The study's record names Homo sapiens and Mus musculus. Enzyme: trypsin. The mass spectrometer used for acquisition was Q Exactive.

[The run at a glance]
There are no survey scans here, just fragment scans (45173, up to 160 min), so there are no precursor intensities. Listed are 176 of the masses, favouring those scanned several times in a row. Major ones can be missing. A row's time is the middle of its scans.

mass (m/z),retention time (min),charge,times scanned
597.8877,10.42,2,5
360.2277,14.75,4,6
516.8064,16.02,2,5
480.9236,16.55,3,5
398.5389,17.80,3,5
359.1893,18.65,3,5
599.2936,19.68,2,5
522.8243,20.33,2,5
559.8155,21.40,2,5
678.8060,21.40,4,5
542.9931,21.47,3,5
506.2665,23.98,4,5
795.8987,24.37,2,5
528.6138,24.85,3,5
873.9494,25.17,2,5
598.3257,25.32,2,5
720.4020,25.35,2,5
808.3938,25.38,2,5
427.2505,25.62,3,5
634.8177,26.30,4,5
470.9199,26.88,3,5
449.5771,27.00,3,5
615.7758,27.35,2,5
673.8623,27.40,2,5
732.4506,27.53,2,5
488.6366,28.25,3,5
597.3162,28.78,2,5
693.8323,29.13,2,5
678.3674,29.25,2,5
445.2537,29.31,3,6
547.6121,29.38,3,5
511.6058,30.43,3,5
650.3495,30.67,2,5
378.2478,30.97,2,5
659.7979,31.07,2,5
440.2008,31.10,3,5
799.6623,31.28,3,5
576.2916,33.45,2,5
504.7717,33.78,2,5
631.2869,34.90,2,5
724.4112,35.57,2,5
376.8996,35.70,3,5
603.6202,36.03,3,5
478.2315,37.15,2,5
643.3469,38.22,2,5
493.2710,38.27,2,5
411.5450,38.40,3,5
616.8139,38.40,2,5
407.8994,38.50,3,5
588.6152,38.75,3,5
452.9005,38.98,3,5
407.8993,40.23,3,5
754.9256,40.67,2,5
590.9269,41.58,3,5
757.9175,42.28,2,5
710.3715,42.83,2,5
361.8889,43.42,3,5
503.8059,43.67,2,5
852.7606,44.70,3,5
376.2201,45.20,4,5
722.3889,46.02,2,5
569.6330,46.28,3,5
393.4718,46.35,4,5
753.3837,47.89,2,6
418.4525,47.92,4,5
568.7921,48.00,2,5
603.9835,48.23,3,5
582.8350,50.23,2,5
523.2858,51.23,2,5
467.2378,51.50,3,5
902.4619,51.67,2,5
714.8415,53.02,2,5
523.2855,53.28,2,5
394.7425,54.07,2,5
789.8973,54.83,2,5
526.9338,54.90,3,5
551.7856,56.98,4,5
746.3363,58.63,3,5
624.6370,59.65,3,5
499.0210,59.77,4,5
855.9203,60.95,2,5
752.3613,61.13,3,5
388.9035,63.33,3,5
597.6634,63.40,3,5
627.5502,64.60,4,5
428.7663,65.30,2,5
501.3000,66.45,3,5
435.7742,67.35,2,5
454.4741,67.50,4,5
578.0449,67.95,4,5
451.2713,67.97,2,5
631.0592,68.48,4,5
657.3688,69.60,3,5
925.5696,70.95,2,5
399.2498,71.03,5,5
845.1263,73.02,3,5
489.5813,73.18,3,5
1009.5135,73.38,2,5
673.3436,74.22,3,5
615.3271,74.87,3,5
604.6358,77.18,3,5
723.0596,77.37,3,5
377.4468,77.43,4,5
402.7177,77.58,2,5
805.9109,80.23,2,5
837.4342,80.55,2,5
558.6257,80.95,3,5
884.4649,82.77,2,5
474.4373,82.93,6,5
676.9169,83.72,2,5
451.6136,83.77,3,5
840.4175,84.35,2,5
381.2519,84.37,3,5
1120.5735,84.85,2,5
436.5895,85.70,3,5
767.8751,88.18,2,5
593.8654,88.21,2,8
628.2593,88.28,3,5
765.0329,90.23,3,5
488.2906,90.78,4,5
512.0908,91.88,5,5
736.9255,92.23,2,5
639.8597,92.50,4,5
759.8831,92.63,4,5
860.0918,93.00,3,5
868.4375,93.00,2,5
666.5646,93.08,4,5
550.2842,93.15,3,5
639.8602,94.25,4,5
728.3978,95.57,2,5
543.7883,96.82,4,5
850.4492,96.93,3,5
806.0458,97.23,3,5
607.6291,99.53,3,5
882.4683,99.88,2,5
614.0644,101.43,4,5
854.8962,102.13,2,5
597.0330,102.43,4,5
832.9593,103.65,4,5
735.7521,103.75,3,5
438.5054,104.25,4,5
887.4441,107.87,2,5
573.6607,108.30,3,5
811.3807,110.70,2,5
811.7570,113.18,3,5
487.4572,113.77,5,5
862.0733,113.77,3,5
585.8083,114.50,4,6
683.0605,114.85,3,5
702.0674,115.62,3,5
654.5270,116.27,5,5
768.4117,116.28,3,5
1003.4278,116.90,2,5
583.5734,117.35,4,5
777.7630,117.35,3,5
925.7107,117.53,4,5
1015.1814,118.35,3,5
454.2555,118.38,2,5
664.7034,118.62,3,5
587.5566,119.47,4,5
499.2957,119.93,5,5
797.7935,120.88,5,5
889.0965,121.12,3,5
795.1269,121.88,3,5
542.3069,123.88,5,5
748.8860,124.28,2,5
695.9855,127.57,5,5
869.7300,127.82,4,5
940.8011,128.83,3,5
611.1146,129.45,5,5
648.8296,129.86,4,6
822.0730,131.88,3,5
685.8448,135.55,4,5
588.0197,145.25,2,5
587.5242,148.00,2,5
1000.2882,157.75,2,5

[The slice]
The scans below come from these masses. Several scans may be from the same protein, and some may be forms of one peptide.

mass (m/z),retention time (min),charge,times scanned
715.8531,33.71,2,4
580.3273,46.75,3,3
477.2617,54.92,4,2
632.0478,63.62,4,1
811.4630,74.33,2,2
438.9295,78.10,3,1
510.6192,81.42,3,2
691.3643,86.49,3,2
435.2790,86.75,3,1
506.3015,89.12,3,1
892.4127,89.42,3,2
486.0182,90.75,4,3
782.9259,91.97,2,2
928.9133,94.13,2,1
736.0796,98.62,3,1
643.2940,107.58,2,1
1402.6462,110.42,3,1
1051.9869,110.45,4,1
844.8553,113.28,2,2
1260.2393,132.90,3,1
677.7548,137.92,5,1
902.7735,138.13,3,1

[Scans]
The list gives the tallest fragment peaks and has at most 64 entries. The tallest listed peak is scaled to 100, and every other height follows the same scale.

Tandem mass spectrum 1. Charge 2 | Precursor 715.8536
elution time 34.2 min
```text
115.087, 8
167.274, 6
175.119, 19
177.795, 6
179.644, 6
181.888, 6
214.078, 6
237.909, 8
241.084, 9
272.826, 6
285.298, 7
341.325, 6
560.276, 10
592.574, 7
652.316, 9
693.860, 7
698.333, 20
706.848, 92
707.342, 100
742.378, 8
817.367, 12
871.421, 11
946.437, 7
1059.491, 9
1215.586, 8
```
Assignment: QSRLEQEEQQR [0.99]
Source protein: Mitochondrial import inner membrane translocase subunit TIM50 (TIMM50, Q3ZCQ8)
Labelled peaks: 707.342 p-NH3++, 706.848 p-H2O++, 175.119 y1+, 817.367 y6+, 871.421 b7+, 560.276 y4+, 1059.491 y8+, 1215.586 y9+, 742.378 b6+, 946.437 y7+

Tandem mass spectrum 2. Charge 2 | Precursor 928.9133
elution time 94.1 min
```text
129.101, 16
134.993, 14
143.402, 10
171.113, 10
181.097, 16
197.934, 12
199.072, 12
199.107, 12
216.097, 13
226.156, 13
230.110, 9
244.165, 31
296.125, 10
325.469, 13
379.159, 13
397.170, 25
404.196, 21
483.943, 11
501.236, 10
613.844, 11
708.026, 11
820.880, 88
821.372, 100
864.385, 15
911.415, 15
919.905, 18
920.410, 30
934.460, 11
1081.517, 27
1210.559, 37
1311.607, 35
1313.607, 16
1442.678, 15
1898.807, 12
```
Assignment: ESPTMTEFLC(cam)KEC(cam)PK [0.99]
Source protein: 1-acyl-sn-glycerol-3-phosphate acyltransferase epsilon (AGPAT5, Q9NUQ2)
Labelled peaks: 821.372 y6+, 820.880 y13++, 1210.559 y9+, 1311.607 y10+, 244.165 y2+, 920.410 p-NH3++, 1081.517 y8+, 397.170 b4-H2O+, 404.196 y3+, 919.905 p-H2O++, 181.097 PT-H2O internal, 129.101 y1-H2O+, 864.385 y14++, 226.156 y2-H2O+, 199.107 PT internal, 199.072 b2-H2O+, 934.460 y7+, 296.125 b3-H2O+, 171.113 PT-CO internal

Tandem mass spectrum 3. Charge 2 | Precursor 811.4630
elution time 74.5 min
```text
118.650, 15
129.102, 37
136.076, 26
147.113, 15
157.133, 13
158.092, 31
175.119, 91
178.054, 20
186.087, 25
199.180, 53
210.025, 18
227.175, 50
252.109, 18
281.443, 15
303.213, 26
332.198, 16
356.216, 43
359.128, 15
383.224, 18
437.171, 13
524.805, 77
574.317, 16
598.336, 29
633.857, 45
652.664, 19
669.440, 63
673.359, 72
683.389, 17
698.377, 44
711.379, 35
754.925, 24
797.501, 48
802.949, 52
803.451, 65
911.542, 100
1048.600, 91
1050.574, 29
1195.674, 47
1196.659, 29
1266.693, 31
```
Assignment: LLEAFHNQGPVIKR [0.99]
Source protein: Small ribosomal subunit protein uS7m (MRPS7, Q9Y2R9)
Labelled peaks: 911.542 y8+, 1048.600 y9+, 175.119 y1+, 524.805 y9++, 803.451 p-NH3++ isotope, 669.440 y6+, 199.180 a2+, 802.949 p-NH3++, 227.175 b2+, 797.501 y7+, 1195.674 y10+, 633.857 y11++, 698.377 y12++, 356.216 b3+, 711.379 b6+, 158.092 y1-NH3+, 1266.693 y11+, 598.336 y10++, 303.213 y2+, 186.087 QG internal, 754.925 y13++, 252.109 HN internal, 683.389 a6+, 574.317 b5+

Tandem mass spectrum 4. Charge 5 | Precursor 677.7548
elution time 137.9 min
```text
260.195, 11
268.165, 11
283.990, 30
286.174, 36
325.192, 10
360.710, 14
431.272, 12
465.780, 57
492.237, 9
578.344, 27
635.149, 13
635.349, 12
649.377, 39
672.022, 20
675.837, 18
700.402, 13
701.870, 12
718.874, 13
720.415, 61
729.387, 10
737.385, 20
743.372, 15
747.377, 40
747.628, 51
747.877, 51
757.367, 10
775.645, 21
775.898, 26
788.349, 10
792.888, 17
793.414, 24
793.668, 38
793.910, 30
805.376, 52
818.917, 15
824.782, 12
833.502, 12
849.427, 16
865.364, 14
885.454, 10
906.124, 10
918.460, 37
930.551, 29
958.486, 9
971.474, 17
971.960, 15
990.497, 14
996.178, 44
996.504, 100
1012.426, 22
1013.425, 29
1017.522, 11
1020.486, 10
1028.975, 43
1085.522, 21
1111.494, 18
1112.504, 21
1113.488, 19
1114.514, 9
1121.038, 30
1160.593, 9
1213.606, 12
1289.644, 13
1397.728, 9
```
Assignment: TIALN(deam)GVEDVRTVLEHYALEDDPLAAFKQR [0.85]
Source protein: Mitochondrial import inner membrane translocase subunit TIM50 (TIMM50, Q3ZCQ8)
Labelled peaks: 996.504 y26+++ isotope, 720.415 y6+, 465.780 y8++, 996.178 y26+++, 649.377 y5+, 286.174 b3+, 930.551 y8+, 578.344 y4+, 737.385 y13++, 818.917 y14++, 360.710 y6++, 1289.644 y11+, 833.502 y7+, 701.870 y12++, 431.272 y3+, 268.165 b3-H2O+, 325.192 y5++, 1160.593 y10+

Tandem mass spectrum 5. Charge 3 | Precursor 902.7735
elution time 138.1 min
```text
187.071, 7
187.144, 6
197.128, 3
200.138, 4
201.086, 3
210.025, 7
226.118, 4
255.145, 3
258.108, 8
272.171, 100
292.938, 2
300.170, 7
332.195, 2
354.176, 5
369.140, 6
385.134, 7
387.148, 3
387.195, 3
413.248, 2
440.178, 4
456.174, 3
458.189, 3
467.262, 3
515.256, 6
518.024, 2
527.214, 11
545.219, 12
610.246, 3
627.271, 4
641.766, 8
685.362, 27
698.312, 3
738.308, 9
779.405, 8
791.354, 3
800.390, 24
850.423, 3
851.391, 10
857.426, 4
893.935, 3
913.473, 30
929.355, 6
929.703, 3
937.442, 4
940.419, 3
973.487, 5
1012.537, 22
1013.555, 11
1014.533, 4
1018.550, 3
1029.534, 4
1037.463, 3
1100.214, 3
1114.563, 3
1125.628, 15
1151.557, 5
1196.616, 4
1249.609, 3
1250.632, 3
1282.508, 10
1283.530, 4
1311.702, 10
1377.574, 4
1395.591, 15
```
Assignment: EAGEASPGDDPQQLWLVLDGIQDPR [0.99]
Source protein: rRNA methyltransferase 1, mitochondrial (MRM1, Q6IN84)
Labelled peaks: 272.171 y2+, 913.473 y8+, 685.362 y6+, 800.390 y7+, 1012.537 y9+, 1125.628 y10+, 1395.591 b14+, 545.219 b6+, 527.214 b6-H2O+, 1282.508 b13+, 1311.702 y11+, 258.108 b3+, 385.134 PGDD internal, 187.071 GE internal, 300.170 LW internal, 929.355 b10+, 515.256 y4+, 369.140 b4-H2O+, 1151.557 y21-H2O++, 354.176 PQQ internal, 440.178 b5-H2O+, 1377.574 b14-H2O+, 226.118 PQ internal, 610.246 PGDDPQ internal, 255.145 y2-NH3+, 201.086 b2+, 458.189 b5+, 387.148 b4+, 467.262 PQQL internal, 387.195 y3+, 456.174 DDPQ internal

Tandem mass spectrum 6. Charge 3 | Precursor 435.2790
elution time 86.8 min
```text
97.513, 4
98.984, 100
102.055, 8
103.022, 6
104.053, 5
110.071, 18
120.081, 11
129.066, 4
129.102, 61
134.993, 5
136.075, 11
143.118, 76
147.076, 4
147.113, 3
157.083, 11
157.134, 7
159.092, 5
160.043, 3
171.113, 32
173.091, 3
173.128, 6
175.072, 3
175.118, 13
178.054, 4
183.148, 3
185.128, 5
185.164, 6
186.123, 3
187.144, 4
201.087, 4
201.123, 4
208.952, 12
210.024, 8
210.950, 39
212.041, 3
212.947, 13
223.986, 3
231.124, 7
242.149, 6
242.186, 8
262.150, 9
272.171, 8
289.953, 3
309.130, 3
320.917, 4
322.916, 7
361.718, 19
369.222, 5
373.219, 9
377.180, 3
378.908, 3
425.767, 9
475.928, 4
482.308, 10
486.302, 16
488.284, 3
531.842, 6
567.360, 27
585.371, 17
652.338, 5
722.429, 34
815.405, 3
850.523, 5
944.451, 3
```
Assignment: GLAVLKHVLTPR [0.99]
Source protein: 1-acyl-sn-glycerol-3-phosphate acyltransferase epsilon (AGPAT5, Q9NUQ2)
Labelled peaks: 143.118 a2+, 722.429 y6+, 171.113 b2+, 567.360 y10++, 361.718 y6++, 110.071 imm(H), 585.371 y5+, 486.302 y4+, 175.118 y1+, 482.308 y8++, 425.767 y7++, 373.219 y3+, 242.186 LK internal, 272.171 y2+, 157.134 LA-CO internal, 531.842 y9++, 242.149 b3+, 850.523 y7+, 185.128 LA internal

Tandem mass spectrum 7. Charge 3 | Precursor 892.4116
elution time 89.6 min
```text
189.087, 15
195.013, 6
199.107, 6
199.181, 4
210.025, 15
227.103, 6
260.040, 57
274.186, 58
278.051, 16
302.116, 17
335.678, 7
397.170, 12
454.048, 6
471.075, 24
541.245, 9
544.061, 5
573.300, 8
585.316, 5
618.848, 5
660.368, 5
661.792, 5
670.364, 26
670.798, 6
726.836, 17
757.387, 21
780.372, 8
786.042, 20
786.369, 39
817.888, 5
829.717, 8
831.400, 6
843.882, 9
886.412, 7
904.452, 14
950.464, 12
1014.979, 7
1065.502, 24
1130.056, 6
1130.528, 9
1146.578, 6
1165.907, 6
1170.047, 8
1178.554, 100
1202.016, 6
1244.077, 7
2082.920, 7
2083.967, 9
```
Assignment: STMPETETHERETELFSPPSDVR [0.99]
Source protein: tRNA (guanine(37)-N(1))-methyltransferase (TRMT5, Q32P41)
Labelled peaks: 1178.554 y20++, 274.186 y2+, 786.369 y20+++ isotope, 670.364 y6+, 1065.502 y18++, 757.387 y7+, 786.042 y20+++, 302.116 b3-H2O+, 189.087 b2+, 904.452 y8+, 950.464 y16++, 397.170 PPSD internal, 573.300 y5+, 829.717 y21+++, 1170.047 y20-NH3++, 1244.077 y21++, 1014.979 y17++, 335.678 y6++, 886.412 p-H2O+++, 199.107 PE-CO internal, 227.103 PE internal, 831.400 y14++, 1146.578 y10+

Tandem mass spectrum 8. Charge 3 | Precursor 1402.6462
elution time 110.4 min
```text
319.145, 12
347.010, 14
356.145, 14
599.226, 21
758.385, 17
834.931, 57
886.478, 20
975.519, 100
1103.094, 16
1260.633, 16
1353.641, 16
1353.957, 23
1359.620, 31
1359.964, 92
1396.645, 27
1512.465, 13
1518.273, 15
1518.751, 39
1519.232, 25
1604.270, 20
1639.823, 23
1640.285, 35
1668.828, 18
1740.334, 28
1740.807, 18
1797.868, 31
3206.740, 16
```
Assignment: GAPEEQDAEAGDAEAEDAEDAALPALPVKDVEDKPEQQTR isolated at M+1 [0.55]
Source protein: Centriole, cilia and spindle-associated protein (CCSAP, Q6IQ19), if the peptide is right
Labelled peaks: 975.519 y17++, 1359.964 y38+++ isotope, 834.931 y14++, 1359.620 y38+++, 1396.645 p-NH3+++, 886.478 y7+, 1604.270 y30++, 1668.828 y14+, 758.385 y6+, 1260.633 y23++, 1103.094 y20++, 1518.273 y28++, 356.145 PEE internal

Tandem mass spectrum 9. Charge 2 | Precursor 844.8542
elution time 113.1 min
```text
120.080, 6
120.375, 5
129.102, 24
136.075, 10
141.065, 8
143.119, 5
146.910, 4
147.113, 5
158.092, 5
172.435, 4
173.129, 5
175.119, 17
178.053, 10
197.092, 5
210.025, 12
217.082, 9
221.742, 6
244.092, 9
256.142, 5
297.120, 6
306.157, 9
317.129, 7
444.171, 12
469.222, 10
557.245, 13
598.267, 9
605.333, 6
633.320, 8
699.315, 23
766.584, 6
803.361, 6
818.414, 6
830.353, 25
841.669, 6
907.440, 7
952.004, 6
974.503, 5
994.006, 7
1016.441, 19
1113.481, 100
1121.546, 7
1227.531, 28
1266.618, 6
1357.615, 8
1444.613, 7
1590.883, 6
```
Assignment: ASSSENPWMTEYMR [0.99]
Source protein: Centriole, cilia and spindle-associated protein (CCSAP, Q6IQ19)
Labelled peaks: 1113.481 y8+, 1227.531 y9+, 830.353 y6+, 699.315 y5+, 1016.441 y7+, 175.119 y1+, 557.245 y8++, 444.171 b5-H2O+, 469.222 y3+, 136.075 imm(Y), 244.092 EN internal, 306.157 y2+, 598.267 y4+, 217.082 SE internal, 141.065 b2-H2O+, 158.092 y1-NH3+

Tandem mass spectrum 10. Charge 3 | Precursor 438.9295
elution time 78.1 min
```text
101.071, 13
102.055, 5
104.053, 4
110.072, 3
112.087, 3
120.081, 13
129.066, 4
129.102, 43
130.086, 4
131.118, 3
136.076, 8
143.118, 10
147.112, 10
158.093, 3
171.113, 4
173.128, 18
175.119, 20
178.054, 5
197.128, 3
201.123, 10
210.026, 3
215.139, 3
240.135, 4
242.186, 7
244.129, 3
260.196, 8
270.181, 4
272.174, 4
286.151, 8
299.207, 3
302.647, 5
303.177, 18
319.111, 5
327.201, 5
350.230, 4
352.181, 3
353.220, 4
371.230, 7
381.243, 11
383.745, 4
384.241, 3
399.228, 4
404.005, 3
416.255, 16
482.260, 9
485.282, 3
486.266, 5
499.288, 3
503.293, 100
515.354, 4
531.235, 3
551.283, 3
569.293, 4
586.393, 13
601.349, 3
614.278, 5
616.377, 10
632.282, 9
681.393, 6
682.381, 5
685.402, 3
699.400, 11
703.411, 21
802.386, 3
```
Assignment: LKELQSLSLQR [0.98]
Source protein: Distal membrane-arm assembly complex protein 2 (DMAC2, Q9NW81)
Labelled peaks: 503.293 y4+, 703.411 y6+, 175.119 y1+, 173.128 SL-CO internal, 303.177 y2+, 416.255 y3+, 101.071 imm(Q), 699.400 b6+, 201.123 SL internal, 616.377 y5+, 286.151 y2-NH3+, 242.186 b2+, 371.230 b3+, 681.393 b6-H2O+, 486.266 y4-NH3+, 682.381 b6-NH3+, 102.055 imm(E), 353.220 b3-H2O+, 112.087 imm(R-NH3), 685.402 y6-H2O+, 158.093 y1-NH3+, 601.349 y10++, 499.288 KELQ internal, 485.282 y4-H2O+
Apparently also in the isolation window: DMRQTVAVGVIK (3+, m/z 439.58): 147.112 y1+, 260.196 y2+, 515.354 y5+, 531.235 b4+, 586.393 y6+, 632.282 b5+, 802.386 b7+

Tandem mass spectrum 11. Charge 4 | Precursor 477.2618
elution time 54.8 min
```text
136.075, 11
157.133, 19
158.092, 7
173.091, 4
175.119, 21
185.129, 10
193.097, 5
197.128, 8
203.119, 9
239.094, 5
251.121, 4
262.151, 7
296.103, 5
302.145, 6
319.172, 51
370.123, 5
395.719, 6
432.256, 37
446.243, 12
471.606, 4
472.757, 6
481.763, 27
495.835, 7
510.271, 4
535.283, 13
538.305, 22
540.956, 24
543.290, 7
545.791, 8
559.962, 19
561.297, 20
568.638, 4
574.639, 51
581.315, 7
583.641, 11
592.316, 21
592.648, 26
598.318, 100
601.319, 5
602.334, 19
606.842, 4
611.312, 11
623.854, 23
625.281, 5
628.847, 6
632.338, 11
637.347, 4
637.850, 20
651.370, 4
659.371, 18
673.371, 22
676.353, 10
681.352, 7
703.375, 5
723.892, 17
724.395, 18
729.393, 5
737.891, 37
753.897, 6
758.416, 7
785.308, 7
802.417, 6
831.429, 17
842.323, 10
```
Assignment: LATPPRRAPDQAAEIGSR [0.99]
Source protein: Mitochondrial import inner membrane translocase subunit TIM50 (TIMM50, Q3ZCQ8)
Labelled peaks: 598.318 y17+++, 319.172 y3+, 574.639 y16+++, 737.891 b14++, 432.256 y4+, 540.956 y15+++, 673.371 b13++, 538.305 b10++, 175.119 y1+, 561.297 y5+, 637.850 b12++, 157.133 a2+, 602.334 b11++, 831.429 y8+, 632.338 y6+, 185.129 b2+, 543.290 y5-H2O+, 158.092 y1-NH3+, 262.151 y2+, 472.757 p-H2O++++, 302.145 y3-NH3+, 802.417 y15-NH3++, 628.847 b12-H2O++, 753.897 y14-NH3++, 703.375 y7+, 173.091 AT internal

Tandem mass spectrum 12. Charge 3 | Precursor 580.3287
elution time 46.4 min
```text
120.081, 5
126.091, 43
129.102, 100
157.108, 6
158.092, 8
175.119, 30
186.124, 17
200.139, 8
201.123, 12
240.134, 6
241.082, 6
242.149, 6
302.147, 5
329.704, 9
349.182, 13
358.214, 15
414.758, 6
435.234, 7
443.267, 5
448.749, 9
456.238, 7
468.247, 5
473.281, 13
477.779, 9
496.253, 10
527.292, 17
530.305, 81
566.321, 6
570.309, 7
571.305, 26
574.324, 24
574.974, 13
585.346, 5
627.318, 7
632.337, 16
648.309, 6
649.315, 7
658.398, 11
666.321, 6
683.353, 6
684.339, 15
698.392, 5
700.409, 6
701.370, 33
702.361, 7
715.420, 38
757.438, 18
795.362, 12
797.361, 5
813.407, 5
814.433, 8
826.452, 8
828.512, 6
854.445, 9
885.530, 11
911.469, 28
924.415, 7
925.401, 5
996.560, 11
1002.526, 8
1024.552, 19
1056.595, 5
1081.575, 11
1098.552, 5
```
Assignment: RGREVSPELLGWALR [0.60]
Source protein: Isoform XLas-2 of Guanine nucleotide-binding protein G(s) subunit alpha isoforms XLas (Gnas, Q6R0H7-2, Mus musculus), if the peptide is right
Labelled peaks: 715.420 y6+, 175.119 y1+, 911.469 b8+, 574.324 p-H2O+++, 1024.552 b9+, 358.214 y6++, 996.560 a9+, 158.092 y1-NH3+, 456.238 b8++, 828.512 y7+, 414.758 y7++, 157.108 y1-H2O+, 698.392 y6-NH3+

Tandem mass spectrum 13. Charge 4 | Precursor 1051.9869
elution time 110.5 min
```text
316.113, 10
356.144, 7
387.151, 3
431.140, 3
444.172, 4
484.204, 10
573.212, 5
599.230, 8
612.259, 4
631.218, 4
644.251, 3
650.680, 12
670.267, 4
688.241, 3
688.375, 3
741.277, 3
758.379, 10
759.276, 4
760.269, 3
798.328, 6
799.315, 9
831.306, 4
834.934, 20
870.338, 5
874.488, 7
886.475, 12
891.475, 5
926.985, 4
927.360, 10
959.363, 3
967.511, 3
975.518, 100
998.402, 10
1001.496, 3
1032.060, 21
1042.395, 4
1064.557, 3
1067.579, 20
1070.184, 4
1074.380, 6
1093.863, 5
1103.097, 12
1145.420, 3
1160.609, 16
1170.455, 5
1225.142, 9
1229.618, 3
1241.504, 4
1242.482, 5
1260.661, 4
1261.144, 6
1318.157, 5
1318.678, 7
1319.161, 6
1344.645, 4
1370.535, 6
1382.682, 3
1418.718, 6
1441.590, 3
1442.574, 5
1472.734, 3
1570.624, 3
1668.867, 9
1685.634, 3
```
Assignment: GAPEEQDAEAGDAEAEDAEDAALPALPVKDVEDKPEQQTR [0.99]
Source protein: Centriole, cilia and spindle-associated protein (CCSAP, Q6IQ19)
Labelled peaks: 975.518 y17++, 1032.060 y18++, 834.934 y14++, 1067.579 y19++, 1160.609 y21++, 1103.097 y20++, 650.680 y17+++, 886.475 y7+, 484.204 b5+, 998.402 b10+, 758.379 y6+, 927.360 b9+, 316.113 DAE internal, 1668.867 y14+, 1225.142 y22++, 599.230 PEEQD internal, 356.144 PEE internal, 798.328 b8+, 1370.535 b14+, 1318.157 y24++, 891.475 y15++, 1170.455 b12+, 1344.645 y11+, 444.172 EQDA internal, 1260.661 y23++, 926.985 y16++, 1241.504 b13+, 670.267 PEEQDA internal, 612.259 b6+, 1382.682 y25++, 387.151 EEQ internal, 1472.734 y12+, 1570.624 b16+, 431.140 DAED internal, 1001.496 y8+, 1229.618 y10+, 688.375 y18+++, 1685.634 b17+, 1441.590 b15+

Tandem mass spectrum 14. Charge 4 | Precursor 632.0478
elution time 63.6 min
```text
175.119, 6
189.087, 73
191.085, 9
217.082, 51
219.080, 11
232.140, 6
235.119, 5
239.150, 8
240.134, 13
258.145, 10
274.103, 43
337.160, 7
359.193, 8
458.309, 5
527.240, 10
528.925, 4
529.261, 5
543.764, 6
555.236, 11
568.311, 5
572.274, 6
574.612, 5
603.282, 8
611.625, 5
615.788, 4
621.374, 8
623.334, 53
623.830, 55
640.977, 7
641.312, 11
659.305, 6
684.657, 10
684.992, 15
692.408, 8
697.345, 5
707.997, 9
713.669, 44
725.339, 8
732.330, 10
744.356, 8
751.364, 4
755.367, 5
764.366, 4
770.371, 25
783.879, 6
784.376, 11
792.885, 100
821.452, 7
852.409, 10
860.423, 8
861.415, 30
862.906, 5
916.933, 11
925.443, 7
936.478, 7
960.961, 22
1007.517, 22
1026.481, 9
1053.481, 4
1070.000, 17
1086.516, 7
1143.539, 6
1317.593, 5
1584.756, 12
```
Assignment: SEGLSMAQHPGLSSGPEKERQNEG [0.99]
Source protein: rRNA methyltransferase 1, mitochondrial (MRM1, Q6IN84)
Labelled peaks: 792.885 y15++, 189.087 a2+, 217.082 b2+, 713.669 y20+++, 274.103 b3+, 861.415 y16++, 770.371 y22+++, 960.961 y18++, 1070.000 y20++, 684.992 y19+++ isotope, 240.134 EK-H2O internal, 1584.756 y15+, 916.933 y17-NH3++, 641.312 y18+++ isotope, 219.080 SM internal, 784.376 y15-NH3++, 258.145 EK internal, 852.409 y16-H2O++, 732.330 y6+, 684.657 y19+++, 1026.481 y19++, 191.085 SM-CO internal, 744.356 y14++, 603.282 y5+, 860.423 y7+, 1086.516 y9+, 640.977 y18+++, 925.443 y17++, 337.160 AQH internal, 659.305 y12++, 783.879 y15-H2O++, 572.274 y10++, 1143.539 y10+, 543.764 y9++, 235.119 HP internal, 529.261 y15+++ isotope, 574.612 y16+++, 1317.593 y12+, 528.925 y15+++, 751.364 y21+++, 615.788 y11++
Apparently also in the isolation window: QKADEAYLIGR (2+, m/z 632.34): 175.119 y1+, 232.140 y2+, 458.309 y4+, 621.374 y5+, 692.408 y6+, 821.452 y7+, 936.478 y8+, 1007.517 y9+

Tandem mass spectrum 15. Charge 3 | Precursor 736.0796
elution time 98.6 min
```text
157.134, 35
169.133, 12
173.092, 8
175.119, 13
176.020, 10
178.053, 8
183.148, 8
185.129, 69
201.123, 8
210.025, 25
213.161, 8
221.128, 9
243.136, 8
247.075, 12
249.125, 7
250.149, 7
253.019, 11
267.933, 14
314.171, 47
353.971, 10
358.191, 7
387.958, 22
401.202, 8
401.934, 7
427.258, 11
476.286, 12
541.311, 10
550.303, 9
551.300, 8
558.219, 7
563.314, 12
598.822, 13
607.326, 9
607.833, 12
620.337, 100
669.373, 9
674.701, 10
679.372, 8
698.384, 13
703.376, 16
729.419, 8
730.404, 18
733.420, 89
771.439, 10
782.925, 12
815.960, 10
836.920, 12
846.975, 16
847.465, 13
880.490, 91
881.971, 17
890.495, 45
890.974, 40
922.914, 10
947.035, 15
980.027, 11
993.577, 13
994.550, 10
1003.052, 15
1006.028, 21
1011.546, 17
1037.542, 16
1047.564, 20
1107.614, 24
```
Assignment: LAELSKSNKQNLFLGSLTSR [0.99]
Source protein: Mitochondrial import inner membrane translocase subunit TIM50 (TIMM50, Q3ZCQ8)
Labelled peaks: 620.337 y6+, 880.490 y8+, 733.420 y7+, 185.129 b2+, 314.171 b3+, 890.495 y16++, 157.134 a2+, 1107.614 y10+, 730.404 p-NH3+++, 1011.546 y18++, 881.971 y16-NH3++, 846.975 y15++, 947.035 y17++, 1003.052 y18-NH3++, 175.119 y1+, 993.577 y9+, 598.822 b11-NH3++, 698.384 y19+++, 782.925 y14++, 563.314 y5+, 607.833 b11++ isotope, 476.286 y4+, 427.258 b4+, 674.701 y18+++, 541.311 b10-H2O++, 607.326 b11++, 550.303 b10++, 401.202 AELS internal, 729.419 b7+, 243.136 EL internal, 201.123 LS internal

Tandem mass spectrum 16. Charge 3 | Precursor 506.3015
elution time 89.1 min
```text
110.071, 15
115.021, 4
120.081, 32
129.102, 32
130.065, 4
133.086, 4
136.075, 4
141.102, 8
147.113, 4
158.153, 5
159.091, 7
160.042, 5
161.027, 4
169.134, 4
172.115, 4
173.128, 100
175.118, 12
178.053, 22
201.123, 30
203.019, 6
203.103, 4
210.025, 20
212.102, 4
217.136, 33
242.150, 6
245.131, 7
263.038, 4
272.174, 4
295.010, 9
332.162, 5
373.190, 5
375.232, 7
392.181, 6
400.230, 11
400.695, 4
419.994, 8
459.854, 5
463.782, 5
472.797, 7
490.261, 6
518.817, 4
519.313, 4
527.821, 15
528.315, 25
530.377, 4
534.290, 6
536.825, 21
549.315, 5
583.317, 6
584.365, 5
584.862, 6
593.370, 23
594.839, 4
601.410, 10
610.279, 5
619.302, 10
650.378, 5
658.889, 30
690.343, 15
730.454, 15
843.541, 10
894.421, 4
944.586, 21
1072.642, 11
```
Assignment: SLMIQTLEAVKRK [0.99]
Source protein: Small ribosomal subunit protein uS7m (MRPS7, Q9Y2R9)
Labelled peaks: 173.128 a2+, 217.136 LM-CO internal, 129.102 y1-H2O+, 201.123 b2+, 658.889 y11++, 528.315 y9-NH3++, 593.370 y10++, 536.825 y9++, 944.586 y8+, 527.821 y9-H2O++, 730.454 y6+, 1072.642 y9+, 843.541 y7+, 601.410 y5+, 245.131 LM internal, 472.797 y8++, 242.150 IQ internal, 584.862 y10-NH3++, 332.162 b3+, 650.378 y11-NH3++, 584.365 y10-H2O++, 373.190 MIQ internal, 530.377 y4+, 147.113 y1+

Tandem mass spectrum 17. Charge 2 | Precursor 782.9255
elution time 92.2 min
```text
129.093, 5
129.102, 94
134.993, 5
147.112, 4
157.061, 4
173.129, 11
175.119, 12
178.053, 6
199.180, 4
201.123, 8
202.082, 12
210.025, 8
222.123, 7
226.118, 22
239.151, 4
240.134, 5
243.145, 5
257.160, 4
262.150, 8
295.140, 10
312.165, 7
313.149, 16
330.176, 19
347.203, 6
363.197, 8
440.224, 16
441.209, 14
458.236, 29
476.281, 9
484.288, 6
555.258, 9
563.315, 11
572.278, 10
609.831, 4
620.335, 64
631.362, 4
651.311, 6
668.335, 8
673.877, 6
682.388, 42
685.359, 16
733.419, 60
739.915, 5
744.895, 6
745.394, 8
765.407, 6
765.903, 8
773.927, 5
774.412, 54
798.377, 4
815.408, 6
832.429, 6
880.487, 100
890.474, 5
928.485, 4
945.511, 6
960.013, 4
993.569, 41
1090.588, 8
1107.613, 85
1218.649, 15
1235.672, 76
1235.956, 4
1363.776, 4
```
Relative to scan 15, the neutral mass is about 641.38 Da lighter. Recurring here: that scan's y1+, y4+, y5+, y6+, y7+, y8+, y9+ and y10+.
Assignment: SNKQNLFLGSLTSR [0.99]
Source protein: Mitochondrial import inner membrane translocase subunit TIM50 (TIMM50, Q3ZCQ8)
Labelled peaks: 880.487 y8+, 1107.613 y10+, 1235.672 y11+, 620.335 y6+, 733.419 y7+, 774.412 p-NH3++, 682.388 y12++, 993.569 y9+, 458.236 b4+, 330.176 b3+, 685.359 b6+, 313.149 b3-NH3+, 440.224 b4-H2O+, 1218.649 y11-NH3+, 441.209 b4-NH3+, 175.119 y1+, 202.082 b2+, 173.129 SL-CO internal, 563.315 y5+, 572.278 b5+, 476.281 y4+, 201.123 SL internal, 668.335 b6-NH3+, 1090.588 y10-NH3+, 262.150 y2+, 363.197 y3+, 312.165 b3-H2O+, 815.408 b7-NH3+, 945.511 b8+, 832.429 b7+, 673.877 y12-NH3++, 484.288 KQNL internal, 243.145 NK internal, 609.831 y11-NH3++, 257.160 KQ internal, 928.485 b8-NH3+, 1363.776 y12+

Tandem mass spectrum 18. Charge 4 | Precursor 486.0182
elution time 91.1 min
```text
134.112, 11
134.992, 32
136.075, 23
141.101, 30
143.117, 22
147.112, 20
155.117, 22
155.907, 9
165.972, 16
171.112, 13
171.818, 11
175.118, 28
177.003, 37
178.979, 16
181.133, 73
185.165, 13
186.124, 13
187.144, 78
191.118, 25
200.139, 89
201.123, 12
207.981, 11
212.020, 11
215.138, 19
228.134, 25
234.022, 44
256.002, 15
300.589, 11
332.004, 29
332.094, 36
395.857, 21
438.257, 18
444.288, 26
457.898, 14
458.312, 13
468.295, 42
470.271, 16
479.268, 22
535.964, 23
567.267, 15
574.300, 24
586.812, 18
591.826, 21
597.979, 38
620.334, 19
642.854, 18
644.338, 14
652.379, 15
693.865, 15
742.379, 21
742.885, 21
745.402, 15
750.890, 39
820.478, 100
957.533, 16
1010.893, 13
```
Assignment: none found

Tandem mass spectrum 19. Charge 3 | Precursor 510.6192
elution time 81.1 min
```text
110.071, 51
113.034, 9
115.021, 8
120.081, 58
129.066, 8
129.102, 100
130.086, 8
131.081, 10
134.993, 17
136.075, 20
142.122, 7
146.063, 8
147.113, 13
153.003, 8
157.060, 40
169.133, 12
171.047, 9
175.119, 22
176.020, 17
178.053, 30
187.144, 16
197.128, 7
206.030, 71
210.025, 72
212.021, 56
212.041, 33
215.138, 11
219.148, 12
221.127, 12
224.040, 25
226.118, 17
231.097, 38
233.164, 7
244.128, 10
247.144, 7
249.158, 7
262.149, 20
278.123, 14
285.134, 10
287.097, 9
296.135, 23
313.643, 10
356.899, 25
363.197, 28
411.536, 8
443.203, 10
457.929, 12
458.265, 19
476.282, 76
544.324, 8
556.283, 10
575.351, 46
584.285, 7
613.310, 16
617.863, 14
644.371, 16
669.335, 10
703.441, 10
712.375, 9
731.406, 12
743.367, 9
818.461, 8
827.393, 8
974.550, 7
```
Assignment: SAHFLGVDKVITSR [0.99]
Source protein: rRNA methyltransferase 1, mitochondrial (MRM1, Q6IN84)
Labelled peaks: 476.282 y4+, 120.081 imm(F), 110.071 imm(H), 575.351 y5+, 363.197 y3+, 296.135 b3+, 175.119 y1+, 262.149 y2+, 458.265 y4-H2O+, 613.310 b6+, 617.863 y11++, 278.123 b3-H2O+, 457.929 y12+++, 556.283 b5+, 131.081 a2+, 703.441 y6+, 443.203 b4+, 712.375 b7+, 827.393 b8+, 818.461 y7+, 544.324 y10++, 974.550 y9+

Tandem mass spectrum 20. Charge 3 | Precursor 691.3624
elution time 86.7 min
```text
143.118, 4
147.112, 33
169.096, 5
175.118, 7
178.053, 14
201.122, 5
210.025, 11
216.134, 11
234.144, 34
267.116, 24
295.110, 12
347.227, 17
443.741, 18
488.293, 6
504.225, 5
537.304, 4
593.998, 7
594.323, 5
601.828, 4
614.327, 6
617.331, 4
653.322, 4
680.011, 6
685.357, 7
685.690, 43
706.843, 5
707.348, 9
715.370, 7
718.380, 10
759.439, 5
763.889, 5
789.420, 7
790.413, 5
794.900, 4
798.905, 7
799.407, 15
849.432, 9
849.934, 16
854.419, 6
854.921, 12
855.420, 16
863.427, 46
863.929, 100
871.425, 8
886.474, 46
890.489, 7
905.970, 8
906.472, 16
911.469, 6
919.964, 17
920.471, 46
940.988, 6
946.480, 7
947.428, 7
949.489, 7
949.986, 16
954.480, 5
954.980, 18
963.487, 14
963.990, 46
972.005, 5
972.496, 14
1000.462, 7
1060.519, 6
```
Assignment: QSRLEQEEQQRLAELSK [0.99]
Source protein: Mitochondrial import inner membrane translocase subunit TIM50 (TIMM50, Q3ZCQ8)
Labelled peaks: 963.990 y16-NH3++, 863.427 b14++, 920.471 y15-NH3++, 685.690 p-NH3+++, 234.144 y2+, 147.112 y1+, 954.980 b16-NH3++, 347.227 y3+, 919.964 b15++, 855.420 b14-NH3++ isotope, 963.487 b16++, 972.496 y16++, 854.921 b14-NH3++, 216.134 y2-H2O+, 871.425 b7+, 1000.462 b8+, 685.357 p-H2O+++, 798.905 b13++, 854.419 b14-H2O++, 614.327 b5+, 201.122 LS internal, 706.843 b11++, 954.480 b16-H2O++

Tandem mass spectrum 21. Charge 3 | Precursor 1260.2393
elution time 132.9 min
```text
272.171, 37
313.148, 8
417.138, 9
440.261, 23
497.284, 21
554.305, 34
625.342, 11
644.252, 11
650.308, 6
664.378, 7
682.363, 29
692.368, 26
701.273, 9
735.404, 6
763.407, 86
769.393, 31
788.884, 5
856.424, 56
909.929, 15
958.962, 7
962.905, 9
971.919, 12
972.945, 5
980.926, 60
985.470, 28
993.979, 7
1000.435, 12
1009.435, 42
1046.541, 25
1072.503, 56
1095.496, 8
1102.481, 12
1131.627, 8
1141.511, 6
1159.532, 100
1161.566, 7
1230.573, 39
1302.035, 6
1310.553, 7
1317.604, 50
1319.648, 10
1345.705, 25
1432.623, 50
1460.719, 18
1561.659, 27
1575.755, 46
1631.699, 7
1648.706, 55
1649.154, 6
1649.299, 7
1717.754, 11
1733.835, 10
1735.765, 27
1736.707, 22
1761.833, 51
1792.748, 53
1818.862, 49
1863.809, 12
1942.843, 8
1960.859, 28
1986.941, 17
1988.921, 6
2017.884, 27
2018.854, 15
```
Assignment: LLEQAHAPWLWDDWGPAGSSEDSASSESSGAGGPAPR [0.99]
Source protein: Centriole, cilia and spindle-associated protein (CCSAP, Q6IQ19)
Labelled peaks: 1159.532 y13+, 763.407 b7+, 980.926 y22++, 1072.503 y12+, 856.424 y10+, 1648.706 y18+, 1792.748 y20+, 1761.833 b14+, 1432.623 y16+, 1317.604 y15+, 1818.862 b15+, 1575.755 b13+, 1009.435 y23++, 1230.573 y14+, 272.171 y2+, 554.305 y6+, 769.393 y9+, 682.363 y8+, 1960.859 y22+, 985.470 y11+, 2017.884 y23+, 1561.659 y17+, 692.368 b6+, 1345.705 b11+, 1046.541 b9+, 440.261 y4+, 497.284 y5+, 1460.719 b12+, 1986.941 b17+, 909.929 b15++, 971.919 y22-H2O++, 1863.809 y21+, 1000.435 y23-H2O++, 1102.481 y24++, 625.342 y7+, 1733.835 a14+, 417.138 WDD internal, 313.148 PAGS internal, 1942.843 y22-H2O+, 1310.553 y27++, 664.378 a6+, 993.979 b17++, 1631.699 y18-NH3+, 1302.035 y27-NH3++, 1141.511 y13-H2O+, 650.308 y15-H2O++

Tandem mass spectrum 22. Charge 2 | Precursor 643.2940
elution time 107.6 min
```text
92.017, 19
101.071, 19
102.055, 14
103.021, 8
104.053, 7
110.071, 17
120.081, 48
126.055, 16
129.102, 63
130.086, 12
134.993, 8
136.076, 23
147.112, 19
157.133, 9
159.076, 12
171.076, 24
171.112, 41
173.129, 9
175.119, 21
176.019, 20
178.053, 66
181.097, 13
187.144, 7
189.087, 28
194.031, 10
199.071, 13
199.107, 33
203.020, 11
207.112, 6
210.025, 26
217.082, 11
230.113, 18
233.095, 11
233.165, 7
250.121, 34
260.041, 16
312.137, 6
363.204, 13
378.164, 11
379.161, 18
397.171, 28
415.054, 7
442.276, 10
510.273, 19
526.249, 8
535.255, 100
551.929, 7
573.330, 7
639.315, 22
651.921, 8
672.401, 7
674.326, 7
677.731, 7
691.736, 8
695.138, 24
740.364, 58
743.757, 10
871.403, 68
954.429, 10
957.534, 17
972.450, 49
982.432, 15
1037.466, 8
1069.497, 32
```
Relative to scan 2, the neutral mass is about 571.24 Da lighter. Shifted by that mass, divided by the ion's charge: scan 2's y8+ to 510.273 (y4+ here), y9+ to 639.315 (y5+ here), y10+ to 740.364 (y6+ here), y13++ to 535.255 (y9++ here).
Assignment: ESPTMTEFLCK [0.99]
Source protein: 1-acyl-sn-glycerol-3-phosphate acyltransferase epsilon (AGPAT5, Q9NUQ2)
Labelled peaks: 535.255 y9++, 871.403 y7+, 129.102 y1-H2O+, 740.364 y6+, 972.450 y8+, 120.081 imm(F), 171.112 PT-CO internal, 250.121 y2+, 199.107 PT internal, 1069.497 y9+, 397.171 b4-H2O+, 189.087 a2+, 639.315 y5+, 510.273 y4+, 147.112 y1+, 102.055 a1+, 181.097 PT-H2O internal, 363.204 y3+, 199.071 b2-H2O+, 130.086 y1-NH3+, 217.082 b2+, 233.095 y2-NH3+, 378.164 TEF internal, 526.249 y9-H2O++, 104.053 imm(M)

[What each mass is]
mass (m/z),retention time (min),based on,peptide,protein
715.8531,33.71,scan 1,QSRLEQEEQQR,TIMM50
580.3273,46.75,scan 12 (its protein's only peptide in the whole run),RGREVSPELLGWALR (uncertain),"Gnas, if the peptide is right (rests on one peptide)"
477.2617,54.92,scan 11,LATPPRRAPDQAAEIGSR,TIMM50
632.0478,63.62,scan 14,SEGLSMAQHPGLSSGPEKERQNEG,MRM1
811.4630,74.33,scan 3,LLEAFHNQGPVIKR,MRPS7
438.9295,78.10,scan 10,LKELQSLSLQR,DMAC2
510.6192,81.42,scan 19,SAHFLGVDKVITSR,MRM1
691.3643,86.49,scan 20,QSRLEQEEQQRLAELSK,TIMM50
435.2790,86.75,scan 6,GLAVLKHVLTPR,AGPAT5
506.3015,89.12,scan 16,SLMIQTLEAVKRK,MRPS7
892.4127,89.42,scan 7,STMPETETHERETELFSPPSDVR,TRMT5
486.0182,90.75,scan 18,unknown,-
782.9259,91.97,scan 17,SNKQNLFLGSLTSR,TIMM50
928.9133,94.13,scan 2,ESPTMTEFLC(cam)KEC(cam)PK,AGPAT5
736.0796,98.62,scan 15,LAELSKSNKQNLFLGSLTSR,TIMM50
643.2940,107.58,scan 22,ESPTMTEFLCK,AGPAT5
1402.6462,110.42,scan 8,GAPEEQDAEAGDAEAEDAEDAALPALPVKDVEDKPEQQTR isolated at M+1 (uncertain),"CCSAP, if the peptide is right"
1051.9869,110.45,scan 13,GAPEEQDAEAGDAEAEDAEDAALPALPVKDVEDKPEQQTR,CCSAP
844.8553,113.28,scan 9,ASSSENPWMTEYMR,CCSAP
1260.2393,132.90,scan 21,LLEQAHAPWLWDDWGPAGSSEDSASSESSGAGGPAPR,CCSAP
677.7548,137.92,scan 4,TIALN(deam)GVEDVRTVLEHYALEDDPLAAFKQR,TIMM50
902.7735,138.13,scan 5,EAGEASPGDDPQQLWLVLDGIQDPR,MRM1

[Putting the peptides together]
- Scans 1, 4, 11, 15, 17 and 20: 6 peptides of Mitochondrial import inner membrane translocase subunit TIM50 (TIMM50, Q3ZCQ8). These scans cover residues 26-43 and 285-345 of its 353 residues.
- Scans 2, 6 and 22: 3 peptides of 1-acyl-sn-glycerol-3-phosphate acyltransferase epsilon (AGPAT5, Q9NUQ2). These scans cover residues 196-207 and 243-257 of its 364 residues.
- Scans 3 and 16: 2 peptides of Small ribosomal subunit protein uS7m (MRPS7, Q9Y2R9). These scans cover residues 109-121 and 209-222 of its 242 residues.
- Scans 5, 14 and 19: 3 peptides of rRNA methyltransferase 1, mitochondrial (MRM1, Q6IN84). These scans cover residues 133-157, 165-178 and 330-353 of its 353 residues.
- Scans 9, 13 and 21: 3 peptides of Centriole, cilia and spindle-associated protein (CCSAP, Q6IQ19). These scans cover residues 39-75, 99-138 and 251-264 of its 270 residues. Scan 8 may belong here too.